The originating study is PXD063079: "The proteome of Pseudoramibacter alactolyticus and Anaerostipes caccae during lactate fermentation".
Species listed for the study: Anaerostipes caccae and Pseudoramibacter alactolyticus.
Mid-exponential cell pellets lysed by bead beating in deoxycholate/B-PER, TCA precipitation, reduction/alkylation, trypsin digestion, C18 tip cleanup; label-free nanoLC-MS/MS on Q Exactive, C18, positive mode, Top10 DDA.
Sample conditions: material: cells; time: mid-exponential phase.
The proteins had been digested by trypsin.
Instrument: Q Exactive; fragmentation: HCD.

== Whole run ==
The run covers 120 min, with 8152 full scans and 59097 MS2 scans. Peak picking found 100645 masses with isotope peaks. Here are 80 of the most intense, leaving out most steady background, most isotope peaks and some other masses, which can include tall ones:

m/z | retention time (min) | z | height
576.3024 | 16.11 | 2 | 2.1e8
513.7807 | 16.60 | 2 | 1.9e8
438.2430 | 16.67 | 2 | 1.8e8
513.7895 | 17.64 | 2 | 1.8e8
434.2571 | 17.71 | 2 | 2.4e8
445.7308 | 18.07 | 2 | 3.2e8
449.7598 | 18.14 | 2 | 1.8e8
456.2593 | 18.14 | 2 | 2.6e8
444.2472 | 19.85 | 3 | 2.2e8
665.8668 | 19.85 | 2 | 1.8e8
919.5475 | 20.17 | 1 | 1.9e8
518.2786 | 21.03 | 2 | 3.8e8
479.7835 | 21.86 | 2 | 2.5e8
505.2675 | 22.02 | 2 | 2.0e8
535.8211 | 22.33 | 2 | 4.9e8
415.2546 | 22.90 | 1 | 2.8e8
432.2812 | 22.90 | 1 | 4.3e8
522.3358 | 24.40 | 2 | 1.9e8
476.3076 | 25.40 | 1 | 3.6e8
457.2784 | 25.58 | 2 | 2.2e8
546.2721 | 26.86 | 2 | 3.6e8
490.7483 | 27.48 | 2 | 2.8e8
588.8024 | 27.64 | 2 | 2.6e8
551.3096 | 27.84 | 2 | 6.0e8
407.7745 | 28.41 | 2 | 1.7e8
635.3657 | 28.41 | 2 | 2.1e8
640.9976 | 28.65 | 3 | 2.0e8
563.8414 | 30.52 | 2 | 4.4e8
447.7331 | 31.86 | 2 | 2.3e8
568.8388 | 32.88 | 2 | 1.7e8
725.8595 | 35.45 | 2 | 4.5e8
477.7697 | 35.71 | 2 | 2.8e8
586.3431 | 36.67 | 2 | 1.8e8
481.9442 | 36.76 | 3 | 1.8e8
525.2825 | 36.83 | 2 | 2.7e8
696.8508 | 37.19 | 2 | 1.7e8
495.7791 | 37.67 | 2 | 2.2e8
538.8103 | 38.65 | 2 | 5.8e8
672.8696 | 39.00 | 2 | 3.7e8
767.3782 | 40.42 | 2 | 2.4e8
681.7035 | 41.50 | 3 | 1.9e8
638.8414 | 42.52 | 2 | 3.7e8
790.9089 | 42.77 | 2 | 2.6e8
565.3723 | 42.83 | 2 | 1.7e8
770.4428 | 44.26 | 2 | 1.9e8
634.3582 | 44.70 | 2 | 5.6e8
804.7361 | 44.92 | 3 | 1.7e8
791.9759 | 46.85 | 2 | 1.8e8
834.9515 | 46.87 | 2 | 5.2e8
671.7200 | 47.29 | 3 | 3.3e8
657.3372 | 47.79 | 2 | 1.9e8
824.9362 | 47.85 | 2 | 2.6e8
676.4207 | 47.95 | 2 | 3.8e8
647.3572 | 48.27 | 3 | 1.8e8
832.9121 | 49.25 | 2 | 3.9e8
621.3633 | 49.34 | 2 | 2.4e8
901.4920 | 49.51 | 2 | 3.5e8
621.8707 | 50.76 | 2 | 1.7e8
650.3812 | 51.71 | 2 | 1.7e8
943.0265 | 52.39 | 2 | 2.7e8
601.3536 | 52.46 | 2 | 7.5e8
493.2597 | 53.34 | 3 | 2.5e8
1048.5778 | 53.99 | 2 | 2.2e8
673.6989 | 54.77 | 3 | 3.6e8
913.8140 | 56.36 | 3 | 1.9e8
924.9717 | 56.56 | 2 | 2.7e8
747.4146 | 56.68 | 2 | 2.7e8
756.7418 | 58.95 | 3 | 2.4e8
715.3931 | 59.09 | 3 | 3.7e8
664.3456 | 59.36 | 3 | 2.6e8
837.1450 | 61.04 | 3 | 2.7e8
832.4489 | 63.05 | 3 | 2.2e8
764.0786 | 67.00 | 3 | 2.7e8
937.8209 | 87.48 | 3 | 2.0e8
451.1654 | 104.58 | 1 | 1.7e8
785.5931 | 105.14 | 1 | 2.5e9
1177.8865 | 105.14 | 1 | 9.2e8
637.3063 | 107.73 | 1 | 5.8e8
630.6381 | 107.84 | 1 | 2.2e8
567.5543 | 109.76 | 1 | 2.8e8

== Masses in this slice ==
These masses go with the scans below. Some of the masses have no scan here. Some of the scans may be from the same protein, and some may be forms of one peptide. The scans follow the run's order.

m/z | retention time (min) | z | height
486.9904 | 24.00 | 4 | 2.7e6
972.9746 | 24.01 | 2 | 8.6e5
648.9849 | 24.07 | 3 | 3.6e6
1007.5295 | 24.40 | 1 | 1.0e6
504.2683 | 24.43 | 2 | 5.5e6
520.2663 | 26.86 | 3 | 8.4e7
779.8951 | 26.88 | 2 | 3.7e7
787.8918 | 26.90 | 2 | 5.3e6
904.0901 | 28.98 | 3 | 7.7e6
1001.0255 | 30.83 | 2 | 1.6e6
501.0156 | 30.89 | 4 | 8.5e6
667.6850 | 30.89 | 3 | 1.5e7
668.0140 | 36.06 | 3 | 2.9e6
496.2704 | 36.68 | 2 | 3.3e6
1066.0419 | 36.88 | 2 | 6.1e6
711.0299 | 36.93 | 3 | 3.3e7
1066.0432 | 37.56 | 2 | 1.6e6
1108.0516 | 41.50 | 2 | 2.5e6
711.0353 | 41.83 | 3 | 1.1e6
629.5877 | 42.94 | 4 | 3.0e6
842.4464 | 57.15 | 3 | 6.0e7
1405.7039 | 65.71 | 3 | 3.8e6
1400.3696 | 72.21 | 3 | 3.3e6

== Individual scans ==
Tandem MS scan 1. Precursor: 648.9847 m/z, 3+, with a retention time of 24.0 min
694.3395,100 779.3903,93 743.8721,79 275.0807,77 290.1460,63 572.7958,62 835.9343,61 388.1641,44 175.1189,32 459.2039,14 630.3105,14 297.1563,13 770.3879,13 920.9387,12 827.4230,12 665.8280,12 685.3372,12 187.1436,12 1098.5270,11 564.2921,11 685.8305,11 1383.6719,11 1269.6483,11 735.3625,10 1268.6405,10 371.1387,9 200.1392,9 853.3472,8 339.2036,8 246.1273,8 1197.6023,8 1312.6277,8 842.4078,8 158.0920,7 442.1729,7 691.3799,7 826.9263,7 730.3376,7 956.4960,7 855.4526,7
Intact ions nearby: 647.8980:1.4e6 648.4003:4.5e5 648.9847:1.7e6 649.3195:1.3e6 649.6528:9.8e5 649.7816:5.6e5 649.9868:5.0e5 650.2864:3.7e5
Plausible peptides: {"NC[+57.0215]LAVGADHAYLVRDDR": "99%"}
Protein: Electron transfer flavoprotein small subunit (etfB, B0MCQ5, Anaerostipes caccae)
Peak labels:
694.3395,100[y(12)++] 779.3903,93[y(14)++] 743.8721,79[y(13)++] 275.0807,77[b(2)] 290.1460,63[y(2)] 572.7958,62[y(9)++] 835.9343,61[y(15)++] 388.1641,44[b(3)] 175.1189,32[y(1)] 459.2039,14[b(4)] 630.3105,14[y(10)++] 297.1563,13[?] 770.3879,13[y(14)-H2O++] 920.9387,12[?] 827.4230,12[y(15)-NH3++] 665.8280,12[y(11)++] 685.3372,12[y(12)-H2O++] 187.1436,12[?] 1098.5270,11[?] 564.2921,11[?] 685.8305,11[y(12)-NH3++] 1383.6719,11[?] 1269.6483,11[?] 735.3625,10[y(13)-NH3++] 1268.6405,10[?] 371.1387,9[b(3)-NH3] 200.1392,9[?] 853.3472,8[?] 339.2036,8[?] 246.1273,8[?] 1197.6023,8[?] 1312.6277,8[y(11)-H2O] 842.4078,8[?] 158.0920,7[y(1)-NH3] 442.1729,7[b(4)-NH3] 691.3799,7[?] 826.9263,7[y(15)-H2O++] 730.3376,7[?] 956.4960,7[?] 855.4526,7[?]

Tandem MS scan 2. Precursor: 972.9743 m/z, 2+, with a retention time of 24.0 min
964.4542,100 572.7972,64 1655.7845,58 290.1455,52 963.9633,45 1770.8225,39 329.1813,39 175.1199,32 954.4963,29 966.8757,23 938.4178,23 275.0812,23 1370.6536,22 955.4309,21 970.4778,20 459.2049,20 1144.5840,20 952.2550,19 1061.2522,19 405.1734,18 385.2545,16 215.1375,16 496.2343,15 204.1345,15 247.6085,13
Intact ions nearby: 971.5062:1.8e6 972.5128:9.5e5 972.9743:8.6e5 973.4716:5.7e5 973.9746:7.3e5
Same neutral mass as scan 1, at another charge and at about the same time. The peaks in common include scan 1's b(2), b(4), y(1), y(2) and y(9)++.
Plausible peptides: {"NC[+57.0215]LAVGADHAYLVRDDR": "90%"}
Protein: Electron transfer flavoprotein small subunit (etfB, B0MCQ5, Anaerostipes caccae)
Peak labels:
964.4542,100[parent-NH3++] 572.7972,64[y(9)++] 1655.7845,58[b(15)] 290.1455,52[y(2)] 963.9633,45[parent-H2O++] 1770.8225,39[b(16)] 329.1813,39[?] 175.1199,32[y(1)] 954.4963,29[?] 966.8757,23[?] 938.4178,23[b(9)] 275.0812,23[b(2)] 1370.6536,22[y(12)-NH3] 955.4309,21[?] 970.4778,20[?] 459.2049,20[b(4)] 1144.5840,20[y(9)] 952.2550,19[?] 1061.2522,19[?] 405.1734,18[y(3)] 385.2545,16[?] 215.1375,16[?] 496.2343,15[?] 204.1345,15[?] 247.6085,13[?]

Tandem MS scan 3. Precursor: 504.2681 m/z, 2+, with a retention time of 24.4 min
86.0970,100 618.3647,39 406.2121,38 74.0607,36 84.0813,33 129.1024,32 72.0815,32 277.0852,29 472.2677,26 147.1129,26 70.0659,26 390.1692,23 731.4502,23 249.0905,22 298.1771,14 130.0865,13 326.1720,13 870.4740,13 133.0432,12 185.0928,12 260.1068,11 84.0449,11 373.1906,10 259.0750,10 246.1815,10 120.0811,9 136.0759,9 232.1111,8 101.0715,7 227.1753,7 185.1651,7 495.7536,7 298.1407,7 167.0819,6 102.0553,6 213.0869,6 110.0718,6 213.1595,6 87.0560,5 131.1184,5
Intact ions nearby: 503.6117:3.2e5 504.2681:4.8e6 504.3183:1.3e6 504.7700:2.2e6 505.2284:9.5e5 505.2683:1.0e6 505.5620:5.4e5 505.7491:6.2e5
Plausible peptides: {"M[+15.9949]EILVC[+57.0215]VK": "99%"}
Protein: Electron transfer flavoprotein small subunit (etfB, B0MCQ5, Anaerostipes caccae)
Peak labels:
86.0970,100[imm(L/I)] 618.3647,39[y(5)] 406.2121,38[y(3)] 74.0607,36[?] 84.0813,33[imm(K-NH3)] 129.1024,32[y(1)-H2O] 72.0815,32[imm(V)] 277.0852,29[b(2)] 472.2677,26[parent-CH4SO++] 147.1129,26[y(1)] 70.0659,26[?] 390.1692,23[b(3)] 731.4502,23[y(6)] 249.0905,22[a(2)] 298.1771,14[?] 130.0865,13[y(1)-NH3] 326.1720,13[b(3)-CH4SO] 870.4740,13[?] 133.0432,12[imm(C(cam))] 185.0928,12[?] 260.1068,11[int. VC[+57.0215]] 84.0449,11[imm(E-H2O)] 373.1906,10[int. LVC[+57.0215]] 259.0750,10[b(2)-H2O] 246.1815,10[y(2)] 120.0811,9[?] 136.0759,9[?] 232.1111,8[int. VC[+57.0215]-CO] 101.0715,7[?] 227.1753,7[int. IL] 185.1651,7[int. LV-CO] 495.7536,7[parent-NH3++] 298.1407,7[?] 167.0819,6[?] 102.0553,6[imm(E)] 213.0869,6[b(2)-CH4SO] 110.0718,6[?] 213.1595,6[int. LV] 87.0560,5[?] 131.1184,5[?]

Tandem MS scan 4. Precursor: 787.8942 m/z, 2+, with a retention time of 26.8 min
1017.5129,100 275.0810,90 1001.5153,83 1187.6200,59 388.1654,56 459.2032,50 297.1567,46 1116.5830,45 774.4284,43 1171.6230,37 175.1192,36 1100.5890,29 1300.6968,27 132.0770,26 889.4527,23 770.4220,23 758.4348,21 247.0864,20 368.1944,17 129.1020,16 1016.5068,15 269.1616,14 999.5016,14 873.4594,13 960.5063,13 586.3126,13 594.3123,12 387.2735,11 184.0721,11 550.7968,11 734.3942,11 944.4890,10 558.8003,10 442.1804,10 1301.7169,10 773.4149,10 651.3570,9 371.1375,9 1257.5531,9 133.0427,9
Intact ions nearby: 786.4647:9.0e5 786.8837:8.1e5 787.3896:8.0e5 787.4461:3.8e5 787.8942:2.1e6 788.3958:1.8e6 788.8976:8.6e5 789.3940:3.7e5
Compared with scan 1, the neutral mass is about 370.16 Da lighter. Recurring here: scan 1's b(2), b(3), b(4) and y(1). Moved by the same mass, divided by the ion's charge: scan 1's y(13)++ to 558.8003 (y(10)++ here), y(14)++ to 594.3123 (y(11)++ here).
Plausible peptides: {"NC[+57.0215]LAVGADH[+15.9949]AYLVR": "70%"}
Protein: Electron transfer flavoprotein small subunit (etfB, B0MCQ5, Anaerostipes caccae), if the peptide is right
Peak labels:
1017.5129,100[y(9)] 275.0810,90[b(2)] 1001.5153,83[?] 1187.6200,59[y(11)] 388.1654,56[b(3)] 459.2032,50[b(4)] 297.1567,46[?] 1116.5830,45[y(10)] 774.4284,43[y(6)] 1171.6230,37[?] 175.1192,36[y(1)] 1100.5890,29[?] 1300.6968,27[y(12)] 132.0770,26[?] 889.4527,23[y(7)] 770.4220,23[?] 758.4348,21[?] 247.0864,20[a(2)] 368.1944,17[?] 129.1020,16[?] 1016.5068,15[?] 269.1616,14[?] 999.5016,14[y(9)-H2O] 873.4594,13[?] 960.5063,13[?] 586.3126,13[?] 594.3123,12[y(11)++] 387.2735,11[y(3)] 184.0721,11[?] 550.7968,11[?] 734.3942,11[?] 944.4890,10[?] 558.8003,10[y(10)++] 442.1804,10[b(4)-NH3] 1301.7169,10[?] 773.4149,10[?] 651.3570,9[?] 371.1375,9[b(3)-NH3] 1257.5531,9[?] 133.0427,9[imm(C(cam))]

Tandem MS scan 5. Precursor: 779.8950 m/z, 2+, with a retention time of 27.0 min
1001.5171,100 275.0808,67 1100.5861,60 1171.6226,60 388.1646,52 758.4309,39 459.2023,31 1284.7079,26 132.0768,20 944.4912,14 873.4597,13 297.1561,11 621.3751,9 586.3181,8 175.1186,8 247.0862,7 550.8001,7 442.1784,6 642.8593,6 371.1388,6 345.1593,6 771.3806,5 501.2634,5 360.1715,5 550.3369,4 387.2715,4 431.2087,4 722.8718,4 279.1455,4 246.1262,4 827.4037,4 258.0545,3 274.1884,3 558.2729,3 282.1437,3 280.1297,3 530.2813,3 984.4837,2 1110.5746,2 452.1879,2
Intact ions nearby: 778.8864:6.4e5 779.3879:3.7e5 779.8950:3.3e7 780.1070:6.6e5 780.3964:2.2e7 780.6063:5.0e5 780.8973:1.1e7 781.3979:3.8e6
Compared with scan 1, this peptide measures about 386.16 Da lighter. Recurring here: scan 1's b(2), b(3), b(4) and y(1). Shifted by that mass, divided by the ion's charge: scan 1's y(12)++ to 501.2634 (y(9)++ here), y(13)++ to 550.8001 (y(10)++ here), y(14)++ to 586.3181 (y(11)++ here), y(15)++ to 642.8593 (y(12)++ here).
Plausible peptides: {"NC[+57.0215]LAVGADHAYLVR": "99%"}
Protein: Electron transfer flavoprotein small subunit (etfB, B0MCQ5, Anaerostipes caccae)
Peak labels:
1001.5171,100[y(9)] 275.0808,67[b(2)] 1100.5861,60[y(10)] 1171.6226,60[y(11)] 388.1646,52[b(3)] 758.4309,39[y(6)] 459.2023,31[b(4)] 1284.7079,26[y(12)] 132.0768,20[?] 944.4912,14[y(8)] 873.4597,13[y(7)] 297.1561,11[?] 621.3751,9[y(5)] 586.3181,8[y(11)++] 175.1186,8[y(1)] 247.0862,7[a(2)] 550.8001,7[y(10)++] 442.1784,6[b(4)-NH3] 642.8593,6[y(12)++] 371.1388,6[b(3)-NH3] 345.1593,6[int. C[+57.0215]LA] 771.3806,5[parent-NH3++] 501.2634,5[y(9)++] 360.1715,5[a(3)] 550.3369,4[y(4)] 387.2715,4[y(3)] 431.2087,4[a(4)] 722.8718,4[y(13)++] 279.1455,4[?] 246.1262,4[?] 827.4037,4[?] 258.0545,3[b(2)-NH3] 274.1884,3[y(2)] 558.2729,3[b(5)] 282.1437,3[?] 280.1297,3[?] 530.2813,3[?] 984.4837,2[y(9)-NH3] 1110.5746,2[?] 452.1879,2[?]

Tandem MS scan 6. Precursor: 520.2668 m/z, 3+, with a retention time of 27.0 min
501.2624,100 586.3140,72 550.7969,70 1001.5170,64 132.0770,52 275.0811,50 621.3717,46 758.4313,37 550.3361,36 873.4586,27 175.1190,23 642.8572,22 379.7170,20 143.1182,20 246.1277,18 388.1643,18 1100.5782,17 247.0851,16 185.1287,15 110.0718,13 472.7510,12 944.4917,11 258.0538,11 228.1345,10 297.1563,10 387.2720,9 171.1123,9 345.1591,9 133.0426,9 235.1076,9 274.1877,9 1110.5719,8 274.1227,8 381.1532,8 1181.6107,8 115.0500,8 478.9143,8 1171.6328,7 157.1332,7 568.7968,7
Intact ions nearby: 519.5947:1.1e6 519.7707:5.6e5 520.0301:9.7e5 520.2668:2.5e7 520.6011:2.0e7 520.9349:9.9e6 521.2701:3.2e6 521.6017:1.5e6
Same neutral mass as scan 5, at another charge and at about the same time. Shared peaks include scan 5's y(8), y(9), y(9)++, y(10), y(10)++, y(11), y(11)++ and y(12)++.
Plausible peptides: {"NC[+57.0215]LAVGADHAYLVR": "99%"}
Protein: Electron transfer flavoprotein small subunit (etfB, B0MCQ5, Anaerostipes caccae)
Peak labels:
501.2624,100[y(9)++] 586.3140,72[y(11)++] 550.7969,70[y(10)++] 1001.5170,64[y(9)] 132.0770,52[?] 275.0811,50[b(2)] 621.3717,46[y(5)] 758.4313,37[y(6)] 550.3361,36[y(4)] 873.4586,27[y(7)] 175.1190,23[y(1)] 642.8572,22[y(12)++] 379.7170,20[y(6)++] 143.1182,20[int. AV-CO] 246.1277,18[int. C[+57.0215]L-CO] 388.1643,18[b(3)] 1100.5782,17[y(10)] 247.0851,16[a(2)] 185.1287,15[int. LA] 110.0718,13[imm(H)] 472.7510,12[y(8)++] 944.4917,11[y(8)] 258.0538,11[b(2)-NH3] 228.1345,10[int. AVG] 297.1563,10[?] 387.2720,9[y(3)] 171.1123,9[int. AV] 345.1591,9[int. C[+57.0215]LA] 133.0426,9[imm(C(cam))] 235.1076,9[int. AY] 274.1877,9[y(2)] 1110.5719,8[?] 274.1227,8[int. C[+57.0215]L] 381.1532,8[int. GADH] 1181.6107,8[?] 115.0500,8[?] 478.9143,8[?] 1171.6328,7[y(11)] 157.1332,7[int. LA-CO] 568.7968,7[?]

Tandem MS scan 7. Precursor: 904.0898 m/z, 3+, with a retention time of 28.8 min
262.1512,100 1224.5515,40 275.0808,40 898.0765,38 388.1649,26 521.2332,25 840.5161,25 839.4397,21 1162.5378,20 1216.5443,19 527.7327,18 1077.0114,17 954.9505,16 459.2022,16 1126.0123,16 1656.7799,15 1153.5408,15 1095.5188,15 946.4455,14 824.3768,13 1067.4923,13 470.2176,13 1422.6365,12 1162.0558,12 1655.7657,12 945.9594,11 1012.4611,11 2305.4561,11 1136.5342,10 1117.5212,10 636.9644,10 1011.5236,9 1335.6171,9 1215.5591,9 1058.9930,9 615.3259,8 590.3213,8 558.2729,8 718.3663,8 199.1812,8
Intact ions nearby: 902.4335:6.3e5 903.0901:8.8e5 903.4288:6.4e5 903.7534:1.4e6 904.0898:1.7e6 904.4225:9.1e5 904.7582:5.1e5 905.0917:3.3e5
Plausible peptides: {"NC[+57.0215]LAVGADHAYLVRDDRFDGSDSR with an M+1 precursor": "90%"}
Protein: Electron transfer flavoprotein small subunit (etfB, B0MCQ5, Anaerostipes caccae)
Peak labels:
262.1512,100[y(2)] 1224.5515,40[b(22)++] 275.0808,40[b(2)] 898.0765,38[parent-NH3+++] 388.1649,26[b(3)] 521.2332,25[y(5)] 840.5161,25[?] 839.4397,21[?] 1162.5378,20[?] 1216.5443,19[?] 527.7327,18[y(9)++] 1077.0114,17[?] 954.9505,16[y(16)++] 459.2022,16[b(4)] 1126.0123,16[?] 1656.7799,15[?] 1153.5408,15[?] 1095.5188,15[?] 946.4455,14[y(16)-NH3++] 824.3768,13[?] 1067.4923,13[y(19)-H2O++] 470.2176,13[y(8)++] 1422.6365,12[?] 1162.0558,12[?] 1655.7657,12[?] 945.9594,11[?] 1012.4611,11[y(17)++] 2305.4561,11[?] 1136.5342,10[?] 1117.5212,10[y(20)-NH3++] 636.9644,10[?] 1011.5236,9[?] 1335.6171,9[?] 1215.5591,9[b(22)-H2O++] 1058.9930,9[?] 615.3259,8[?] 590.3213,8[?] 558.2729,8[b(5)] 718.3663,8[?] 199.1812,8[?]

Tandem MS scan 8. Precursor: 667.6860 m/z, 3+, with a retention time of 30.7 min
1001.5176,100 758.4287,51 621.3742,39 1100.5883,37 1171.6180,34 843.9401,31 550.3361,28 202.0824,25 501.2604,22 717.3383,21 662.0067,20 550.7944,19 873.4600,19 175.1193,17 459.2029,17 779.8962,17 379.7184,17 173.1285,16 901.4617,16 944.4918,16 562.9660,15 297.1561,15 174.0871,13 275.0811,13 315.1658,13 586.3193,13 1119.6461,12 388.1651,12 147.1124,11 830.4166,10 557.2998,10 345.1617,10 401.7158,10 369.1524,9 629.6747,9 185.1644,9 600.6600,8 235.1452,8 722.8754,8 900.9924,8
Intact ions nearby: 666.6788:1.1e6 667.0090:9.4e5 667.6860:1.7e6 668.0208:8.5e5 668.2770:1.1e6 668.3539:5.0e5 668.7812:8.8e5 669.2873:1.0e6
Compared with scan 6, the neutral mass is about 442.26 Da heavier. The peaks in common include scan 6's y(7), y(8), y(9), y(9)++, y(10), y(10)++, y(11) and y(11)++. Moved by the same mass: that scan's b(2) to 717.3383 (b(6) here), b(3) to 830.4166 (b(7) here).
Plausible peptides: {"NSLKNC[+57.0215]LAVGADHAYLVR": "99%"}
Protein: Electron transfer flavoprotein small subunit (etfB, B0MCQ5, Anaerostipes caccae)
Peak labels:
1001.5176,100[y(9)] 758.4287,51[y(6)] 621.3742,39[y(5)] 1100.5883,37[y(10)] 1171.6180,34[y(11)] 843.9401,31[y(15)++] 550.3361,28[y(4)] 202.0824,25[b(2)] 501.2604,22[y(9)++] 717.3383,21[b(6)] 662.0067,20[parent-NH3+++] 550.7944,19[y(10)++] 873.4600,19[y(7)] 175.1193,17[y(1)] 459.2029,17[int. NC[+57.0215]LA] 779.8962,17[y(14)++] 379.7184,17[y(6)++] 173.1285,16[?] 901.4617,16[b(8)] 944.4918,16[y(8)] 562.9660,15[y(15)+++] 297.1561,15[b(3)-H2O] 174.0871,13[a(2)] 275.0811,13[int. NC[+57.0215]] 315.1658,13[b(3)] 586.3193,13[y(11)++] 1119.6461,12[?] 388.1651,12[int. NC[+57.0215]L] 147.1124,11[?] 830.4166,10[b(7)] 557.2998,10[b(5)] 345.1617,10[int. C[+57.0215]LA] 401.7158,10[?] 369.1524,9[?] 629.6747,9[?] 185.1644,9[?] 600.6600,8[y(16)+++] 235.1452,8[?] 722.8754,8[y(13)++] 900.9924,8[?]

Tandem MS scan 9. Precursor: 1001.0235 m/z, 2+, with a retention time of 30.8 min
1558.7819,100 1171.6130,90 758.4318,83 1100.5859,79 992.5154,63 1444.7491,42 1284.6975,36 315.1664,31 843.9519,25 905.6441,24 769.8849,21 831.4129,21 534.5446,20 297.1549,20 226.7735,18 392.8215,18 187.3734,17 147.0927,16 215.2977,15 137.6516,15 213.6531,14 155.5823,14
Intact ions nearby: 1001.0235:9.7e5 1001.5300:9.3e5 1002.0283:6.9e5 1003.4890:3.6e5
The same neutral mass as scan 8, in a different charge state and at about the same time. Recurring here: scan 8's b(3), y(6), y(10), y(11) and y(15)++.
Plausible peptides: {"NSLKNC[+57.0215]LAVGADHAYLVR": "90%"}
Protein: Electron transfer flavoprotein small subunit (etfB, B0MCQ5, Anaerostipes caccae)
Peak labels:
1558.7819,100[y(14)] 1171.6130,90[y(11)] 758.4318,83[y(6)] 1100.5859,79[y(10)] 992.5154,63[parent-NH3++] 1444.7491,42[y(13)] 1284.6975,36[y(12)] 315.1664,31[b(3)] 843.9519,25[y(15)++] 905.6441,24[?] 769.8849,21[?] 831.4129,21[?] 534.5446,20[?] 297.1549,20[b(3)-H2O] 226.7735,18[?] 392.8215,18[?] 187.3734,17[?] 147.0927,16[?] 215.2977,15[?] 137.6516,15[?] 213.6531,14[?] 155.5823,14[?]

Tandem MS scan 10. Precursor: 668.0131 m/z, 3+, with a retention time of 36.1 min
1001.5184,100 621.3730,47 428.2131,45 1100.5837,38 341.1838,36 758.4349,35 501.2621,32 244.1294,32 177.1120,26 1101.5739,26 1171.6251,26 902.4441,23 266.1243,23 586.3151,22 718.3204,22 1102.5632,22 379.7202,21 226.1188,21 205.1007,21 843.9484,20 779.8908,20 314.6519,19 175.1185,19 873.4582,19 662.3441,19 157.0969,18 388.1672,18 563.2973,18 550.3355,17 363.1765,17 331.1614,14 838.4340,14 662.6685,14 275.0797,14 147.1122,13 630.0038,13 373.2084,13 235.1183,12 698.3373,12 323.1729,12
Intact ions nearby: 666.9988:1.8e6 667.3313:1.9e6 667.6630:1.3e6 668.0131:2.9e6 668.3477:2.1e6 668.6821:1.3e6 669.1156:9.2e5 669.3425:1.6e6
Compared with scan 8, this peptide measures about 0.98 Da heavier. Shared peaks include scan 8's y(6), y(6)++, y(7), y(10), y(11), y(11)++, y(14)++ and y(15)++. Shifted by that mass: scan 8's b(6) to 718.3204, b(8) to 902.4441.
Plausible peptides: {"N[+0.9840]SLKNC[+57.0215]LAVGADHAYLVR": "95%"}
Protein: Electron transfer flavoprotein small subunit (etfB, B0MCQ5, Anaerostipes caccae)
Peak labels:
1001.5184,100[b(9)] 621.3730,47[y(5)] 428.2131,45[?] 1100.5837,38[y(10)] 341.1838,36[?] 758.4349,35[y(6)] 501.2621,32[b(9)++] 244.1294,32[?] 177.1120,26[?] 1101.5739,26[?] 1171.6251,26[y(11)] 902.4441,23[b(8)] 266.1243,23[?] 586.3151,22[y(11)++] 718.3204,22[b(6)] 1102.5632,22[?] 379.7202,21[y(6)++] 226.1188,21[?] 205.1007,21[?] 843.9484,20[y(15)++] 779.8908,20[y(14)++] 314.6519,19[?] 175.1185,19[y(1)] 873.4582,19[y(7)] 662.3441,19[parent-NH3+++] 157.0969,18[int. VG] 388.1672,18[int. NC[+57.0215]L] 563.2973,18[?] 550.3355,17[y(4)] 363.1765,17[?] 331.1614,14[?] 838.4340,14[?] 662.6685,14[?] 275.0797,14[int. NC[+57.0215]] 147.1122,13[?] 630.0038,13[?] 373.2084,13[?] 235.1183,12[?] 698.3373,12[?] 323.1729,12[?]

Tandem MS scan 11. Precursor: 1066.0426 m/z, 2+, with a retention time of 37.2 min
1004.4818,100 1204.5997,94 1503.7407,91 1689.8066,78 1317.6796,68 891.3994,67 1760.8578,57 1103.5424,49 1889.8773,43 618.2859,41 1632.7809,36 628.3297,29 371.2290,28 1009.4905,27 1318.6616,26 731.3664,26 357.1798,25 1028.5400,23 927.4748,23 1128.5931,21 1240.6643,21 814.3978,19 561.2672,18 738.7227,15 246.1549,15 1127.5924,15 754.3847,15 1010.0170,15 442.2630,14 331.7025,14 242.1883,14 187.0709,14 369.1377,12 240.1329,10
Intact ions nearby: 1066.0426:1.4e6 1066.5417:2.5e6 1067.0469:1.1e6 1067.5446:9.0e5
Plausible peptides: {"LKEAGEGEITVLC[+57.0215]IGGEEAR": "99%"}
Protein: Electron transfer flavoprotein small subunit (etfB, B0MCQ5, Anaerostipes caccae)
Peak labels:
1004.4818,100[y(9)] 1204.5997,94[y(11)] 1503.7407,91[y(14)] 1689.8066,78[y(16)] 1317.6796,68[y(12)] 891.3994,67[y(8)] 1760.8578,57[y(17)] 1103.5424,49[y(10)] 1889.8773,43[y(18)] 618.2859,41[y(6)] 1632.7809,36[y(15)] 628.3297,29[b(6)] 371.2290,28[b(3)] 1009.4905,27[y(19)++] 1318.6616,26[?] 731.3664,26[y(7)] 357.1798,25[?] 1028.5400,23[b(10)] 927.4748,23[b(9)] 1128.5931,21[b(11) isotope] 1240.6643,21[b(12)] 814.3978,19[b(8)] 561.2672,18[y(5)] 738.7227,15[?] 246.1549,15[y(2)] 1127.5924,15[b(11)] 754.3847,15[?] 1010.0170,15[?] 442.2630,14[b(4)] 331.7025,14[?] 242.1883,14[b(2)] 187.0709,14[int. GE] 369.1377,12[?] 240.1329,10[?]

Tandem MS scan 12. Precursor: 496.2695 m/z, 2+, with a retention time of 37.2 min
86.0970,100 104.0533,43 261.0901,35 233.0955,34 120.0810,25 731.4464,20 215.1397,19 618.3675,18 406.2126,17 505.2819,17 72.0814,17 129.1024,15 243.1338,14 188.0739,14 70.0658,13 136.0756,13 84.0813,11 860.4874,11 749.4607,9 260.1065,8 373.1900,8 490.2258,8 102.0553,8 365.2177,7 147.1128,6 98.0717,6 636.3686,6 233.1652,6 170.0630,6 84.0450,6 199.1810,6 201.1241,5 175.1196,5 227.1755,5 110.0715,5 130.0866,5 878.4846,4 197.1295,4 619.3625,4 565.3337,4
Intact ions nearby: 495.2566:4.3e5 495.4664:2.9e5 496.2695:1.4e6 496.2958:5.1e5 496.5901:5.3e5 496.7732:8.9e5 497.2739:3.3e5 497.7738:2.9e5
Compared with scan 3, this peptide measures about 16.00 Da lighter. Recurring here: scan 3's y(1), y(3), y(5) and y(6). Shifted by that mass: that scan's b(2) to 261.0901.
Plausible peptides: {"MEILVC[+57.0215]VK": "99%"}
Protein: Electron transfer flavoprotein small subunit (etfB, B0MCQ5, Anaerostipes caccae)
Peak labels:
86.0970,100[imm(L/I)] 104.0533,43[imm(M)] 261.0901,35[b(2)] 233.0955,34[a(2)] 120.0810,25[?] 731.4464,20[y(6)] 215.1397,19[int. EI-CO] 618.3675,18[y(5)] 406.2126,17[y(3)] 505.2819,17[y(4)] 72.0814,17[imm(V)] 129.1024,15[y(1)-H2O] 243.1338,14[int. EI] 188.0739,14[?] 70.0658,13[?] 136.0756,13[?] 84.0813,11[imm(K-NH3)] 860.4874,11[y(7)] 749.4607,9[?] 260.1065,8[int. VC[+57.0215]] 373.1900,8[int. LVC[+57.0215]] 490.2258,8[?] 102.0553,8[imm(E)] 365.2177,7[?] 147.1128,6[y(1)] 98.0717,6[?] 636.3686,6[?] 233.1652,6[?] 170.0630,6[?] 84.0450,6[imm(E-H2O)] 199.1810,6[int. IL-CO] 201.1241,5[?] 175.1196,5[?] 227.1755,5[int. IL] 110.0715,5[?] 130.0866,5[y(1)-NH3] 878.4846,4[?] 197.1295,4[?] 619.3625,4[?] 565.3337,4[?]

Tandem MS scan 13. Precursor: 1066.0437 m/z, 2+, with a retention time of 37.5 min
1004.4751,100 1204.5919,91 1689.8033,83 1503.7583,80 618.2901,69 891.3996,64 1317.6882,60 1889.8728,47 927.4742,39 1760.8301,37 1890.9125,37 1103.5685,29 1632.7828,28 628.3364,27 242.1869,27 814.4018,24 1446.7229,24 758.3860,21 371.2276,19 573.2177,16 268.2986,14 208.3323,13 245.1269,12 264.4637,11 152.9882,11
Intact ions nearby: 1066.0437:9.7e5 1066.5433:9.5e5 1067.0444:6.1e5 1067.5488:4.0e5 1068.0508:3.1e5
The same precursor as scan 11 and at about the same time. The peaks in common include scan 11's y(9), y(11), y(12), y(14), y(15), y(16), y(17) and y(18).
Plausible peptides: {"LKEAGEGEITVLC[+57.0215]IGGEEAR": "99%"}
Protein: Electron transfer flavoprotein small subunit (etfB, B0MCQ5, Anaerostipes caccae)
Peak labels:
1004.4751,100[y(9)] 1204.5919,91[y(11)] 1689.8033,83[y(16)] 1503.7583,80[y(14)] 618.2901,69[y(6)] 891.3996,64[y(8)] 1317.6882,60[y(12)] 1889.8728,47[y(18)] 927.4742,39[b(9)] 1760.8301,37[y(17)] 1890.9125,37[?] 1103.5685,29[y(10)] 1632.7828,28[y(15)] 628.3364,27[b(6)] 242.1869,27[b(2)] 814.4018,24[b(8)] 1446.7229,24[y(13)] 758.3860,21[?] 371.2276,19[b(3)] 573.2177,16[?] 268.2986,14[?] 208.3323,13[?] 245.1269,12[?] 264.4637,11[?] 152.9882,11[?]

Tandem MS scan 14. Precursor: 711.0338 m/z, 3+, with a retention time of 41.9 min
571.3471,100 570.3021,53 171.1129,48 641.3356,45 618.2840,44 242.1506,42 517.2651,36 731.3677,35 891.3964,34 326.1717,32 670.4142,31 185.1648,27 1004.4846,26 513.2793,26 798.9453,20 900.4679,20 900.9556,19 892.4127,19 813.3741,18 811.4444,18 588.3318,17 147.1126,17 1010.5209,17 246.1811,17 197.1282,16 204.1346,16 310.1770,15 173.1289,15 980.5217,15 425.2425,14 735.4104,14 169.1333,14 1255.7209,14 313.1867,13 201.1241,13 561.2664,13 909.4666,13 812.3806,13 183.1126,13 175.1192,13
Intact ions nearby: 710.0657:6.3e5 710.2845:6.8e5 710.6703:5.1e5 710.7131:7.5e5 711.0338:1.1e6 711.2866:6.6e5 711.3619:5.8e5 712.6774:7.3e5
Same neutral mass as scan 13, in a different charge state, but 4 min later. Recurring here: that scan's y(6), y(8) and y(9).
Plausible peptides: {"LKEAGEGEITVLC[+57.0215]IGGEEAR": "90%"}
Protein: Electron transfer flavoprotein small subunit (etfB, B0MCQ5, Anaerostipes caccae)
Peak labels:
571.3471,100[?] 570.3021,53[?] 171.1129,48[?] 641.3356,45[?] 618.2840,44[y(6)] 242.1506,42[?] 517.2651,36[?] 731.3677,35[y(7)] 891.3964,34[y(8)] 326.1717,32[?] 670.4142,31[?] 185.1648,27[?] 1004.4846,26[y(9)] 513.2793,26[?] 798.9453,20[?] 900.4679,20[?] 900.9556,19[?] 892.4127,19[?] 813.3741,18[?] 811.4444,18[?] 588.3318,17[?] 147.1126,17[?] 1010.5209,17[b(10)-H2O] 246.1811,17[?] 197.1282,16[?] 204.1346,16[?] 310.1770,15[?] 173.1289,15[?] 980.5217,15[?] 425.2425,14[b(4)-NH3] 735.4104,14[?] 169.1333,14[?] 1255.7209,14[?] 313.1867,13[?] 201.1241,13[?] 561.2664,13[y(5)] 909.4666,13[b(9)-H2O] 812.3806,13[?] 183.1126,13[?] 175.1192,13[y(1)]
Further peaks fit a co-eluting peptide: AVAAQEAGKFDEEIVPVEVK/3 at m/z 710.38, with y(1) at 147.1126 | b(2) at 171.1129 | b(3) at 242.1506 | y(2) at 246.1811 | b(4) at 313.1867 | y(5) at 571.3471 | y(6) at 670.4142

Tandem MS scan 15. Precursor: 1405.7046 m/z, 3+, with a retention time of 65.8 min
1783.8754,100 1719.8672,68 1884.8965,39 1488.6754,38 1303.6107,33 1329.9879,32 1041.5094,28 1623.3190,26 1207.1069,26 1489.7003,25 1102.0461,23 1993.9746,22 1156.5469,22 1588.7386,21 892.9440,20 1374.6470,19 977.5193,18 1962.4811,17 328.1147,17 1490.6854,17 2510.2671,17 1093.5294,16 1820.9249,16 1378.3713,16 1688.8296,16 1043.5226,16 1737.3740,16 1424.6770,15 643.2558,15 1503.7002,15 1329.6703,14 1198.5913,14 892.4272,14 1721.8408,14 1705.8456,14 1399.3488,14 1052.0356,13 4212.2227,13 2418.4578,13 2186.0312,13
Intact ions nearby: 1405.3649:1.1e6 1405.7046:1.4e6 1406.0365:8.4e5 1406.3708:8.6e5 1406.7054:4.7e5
Plausible peptides: {"QVPDDSVEVHLTAEGKPDLAN[+0.9840]ITPVVNAFDTYALEM[+15.9949]AAR with an M+1 precursor": "85%"}
Protein: Electron transfer flavoprotein small subunit (etfB, B0MCQ5, Anaerostipes caccae)
Peak labels:
1783.8754,100[y(16)] 1719.8672,68[y(16)-CH4SO] 1884.8965,39[y(17)] 1488.6754,38[y(13)] 1303.6107,33[y(11)] 1329.9879,32[?] 1041.5094,28[y(9)] 1623.3190,26[y(30)++] 1207.1069,26[b(23)-H2O++] 1489.7003,25[?] 1102.0461,23[?] 1993.9746,22[y(37)++] 1156.5469,22[y(10)] 1588.7386,21[?] 892.9440,20[b(17)-H2O++] 1374.6470,19[y(12)] 977.5193,18[?] 1962.4811,17[?] 328.1147,17[int. PDD] 1490.6854,17[?] 2510.2671,17[b(24)-H2O] 1093.5294,16[?] 1820.9249,16[y(17)-CH4SO] 1378.3713,16[?] 1688.8296,16[b(16)-NH3] 1043.5226,16[?] 1737.3740,16[y(32)++] 1424.6770,15[y(13)-CH4SO] 643.2558,15[int. PDDSVE] 1503.7002,15[b(14)-NH3] 1329.6703,14[?] 1198.5913,14[?] 892.4272,14[y(16)++] 1721.8408,14[?] 1705.8456,14[b(16)] 1399.3488,14[parent-H2O+++] 1052.0356,13[?] 4212.2227,13[?] 2418.4578,13[?] 2186.0312,13[?]

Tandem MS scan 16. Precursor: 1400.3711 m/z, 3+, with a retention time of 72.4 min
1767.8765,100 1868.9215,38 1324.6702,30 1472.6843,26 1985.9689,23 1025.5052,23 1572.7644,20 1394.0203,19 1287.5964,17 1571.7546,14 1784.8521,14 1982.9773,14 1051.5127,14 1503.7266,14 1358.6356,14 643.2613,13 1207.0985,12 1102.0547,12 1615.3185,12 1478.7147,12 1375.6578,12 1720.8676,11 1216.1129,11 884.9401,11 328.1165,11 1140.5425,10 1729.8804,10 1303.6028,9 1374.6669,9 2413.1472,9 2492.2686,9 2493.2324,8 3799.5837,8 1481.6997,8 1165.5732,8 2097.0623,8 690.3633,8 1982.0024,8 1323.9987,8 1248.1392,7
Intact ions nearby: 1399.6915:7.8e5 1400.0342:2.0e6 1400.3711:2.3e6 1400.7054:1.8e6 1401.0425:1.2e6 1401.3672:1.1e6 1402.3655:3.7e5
Plausible peptides: {"QVPDDSVEVHLTAEGKPDLAN[+0.9840]ITPVVNAFDTYALEMAAR with an M+1 precursor": "90%"}
Protein: Electron transfer flavoprotein small subunit (etfB, B0MCQ5, Anaerostipes caccae)
Peak labels:
1767.8765,100[y(16)] 1868.9215,38[y(17)] 1324.6702,30[?] 1472.6843,26[y(13)] 1985.9689,23[y(37)++] 1025.5052,23[y(9)] 1572.7644,20[y(14) isotope] 1394.0203,19[parent-H2O+++] 1287.5964,17[y(11)] 1571.7546,14[y(14)] 1784.8521,14[b(17)-H2O] 1982.9773,14[?] 1051.5127,14[b(20)++] 1503.7266,14[?] 1358.6356,14[y(12)] 643.2613,13[int. PDDSVE] 1207.0985,12[b(23)-H2O++] 1102.0547,12[?] 1615.3185,12[y(30)++] 1478.7147,12[?] 1375.6578,12[?] 1720.8676,11[y(32)-NH3++] 1216.1129,11[b(23)++] 884.9401,11[?] 328.1165,11[int. PDD] 1140.5425,10[y(10)] 1729.8804,10[?] 1303.6028,9[b(12)-NH3] 1374.6669,9[b(13)-NH3] 2413.1472,9[b(23)-H2O] 2492.2686,9[?] 2493.2324,8[y(23)] 3799.5837,8[?] 1481.6997,8[y(28)-NH3++] 1165.5732,8[b(22)++] 2097.0623,8[y(19)] 690.3633,8[y(6)] 1982.0024,8[y(18)] 1323.9987,8[?] 1248.1392,7[?]

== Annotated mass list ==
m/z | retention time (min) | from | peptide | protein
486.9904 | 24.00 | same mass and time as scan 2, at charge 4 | NC[+57.0215]LAVGADHAYLVRDDR | etfB
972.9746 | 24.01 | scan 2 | NC[+57.0215]LAVGADHAYLVRDDR | etfB
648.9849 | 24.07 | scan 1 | NC[+57.0215]LAVGADHAYLVRDDR | etfB
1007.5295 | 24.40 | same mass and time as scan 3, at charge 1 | M[+15.9949]EILVC[+57.0215]VK | etfB
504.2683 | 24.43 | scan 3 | M[+15.9949]EILVC[+57.0215]VK | etfB
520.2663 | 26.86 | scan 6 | NC[+57.0215]LAVGADHAYLVR | etfB
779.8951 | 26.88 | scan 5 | NC[+57.0215]LAVGADHAYLVR | etfB
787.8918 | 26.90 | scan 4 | NC[+57.0215]LAVGADH[+15.9949]AYLVR (uncertain) | etfB, if the peptide is right
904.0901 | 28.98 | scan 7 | NC[+57.0215]LAVGADHAYLVRDDRFDGSDSR with an M+1 precursor | etfB
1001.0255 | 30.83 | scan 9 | NSLKNC[+57.0215]LAVGADHAYLVR | etfB
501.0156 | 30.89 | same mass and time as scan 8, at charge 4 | NSLKNC[+57.0215]LAVGADHAYLVR | etfB
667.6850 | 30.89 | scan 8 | NSLKNC[+57.0215]LAVGADHAYLVR | etfB
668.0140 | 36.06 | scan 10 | N[+0.9840]SLKNC[+57.0215]LAVGADHAYLVR | etfB
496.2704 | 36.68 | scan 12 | MEILVC[+57.0215]VK | etfB
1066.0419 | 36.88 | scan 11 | LKEAGEGEITVLC[+57.0215]IGGEEAR | etfB
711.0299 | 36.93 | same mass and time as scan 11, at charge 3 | LKEAGEGEITVLC[+57.0215]IGGEEAR | etfB
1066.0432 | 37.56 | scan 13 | LKEAGEGEITVLC[+57.0215]IGGEEAR | etfB
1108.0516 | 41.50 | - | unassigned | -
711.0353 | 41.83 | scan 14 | LKEAGEGEITVLC[+57.0215]IGGEEAR | etfB
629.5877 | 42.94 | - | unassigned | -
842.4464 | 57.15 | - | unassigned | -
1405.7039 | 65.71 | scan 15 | QVPDDSVEVHLTAEGKPDLAN[+0.9840]ITPVVNAFDTYALEM[+15.9949]AAR with an M+1 precursor | etfB
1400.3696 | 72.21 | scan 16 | QVPDDSVEVHLTAEGKPDLAN[+0.9840]ITPVVNAFDTYALEMAAR with an M+1 precursor | etfB

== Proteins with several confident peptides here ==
- Scans 1, 2, 3, 5, 6, 7, 8, 9, 10, 11, 12, 13, 14, 15 and 16: 7 peptides of Electron transfer flavoprotein small subunit (etfB, B0MCQ5, Anaerostipes caccae). These scans cover residues 1-95 of its 267 residues. Scan 4 may belong here too.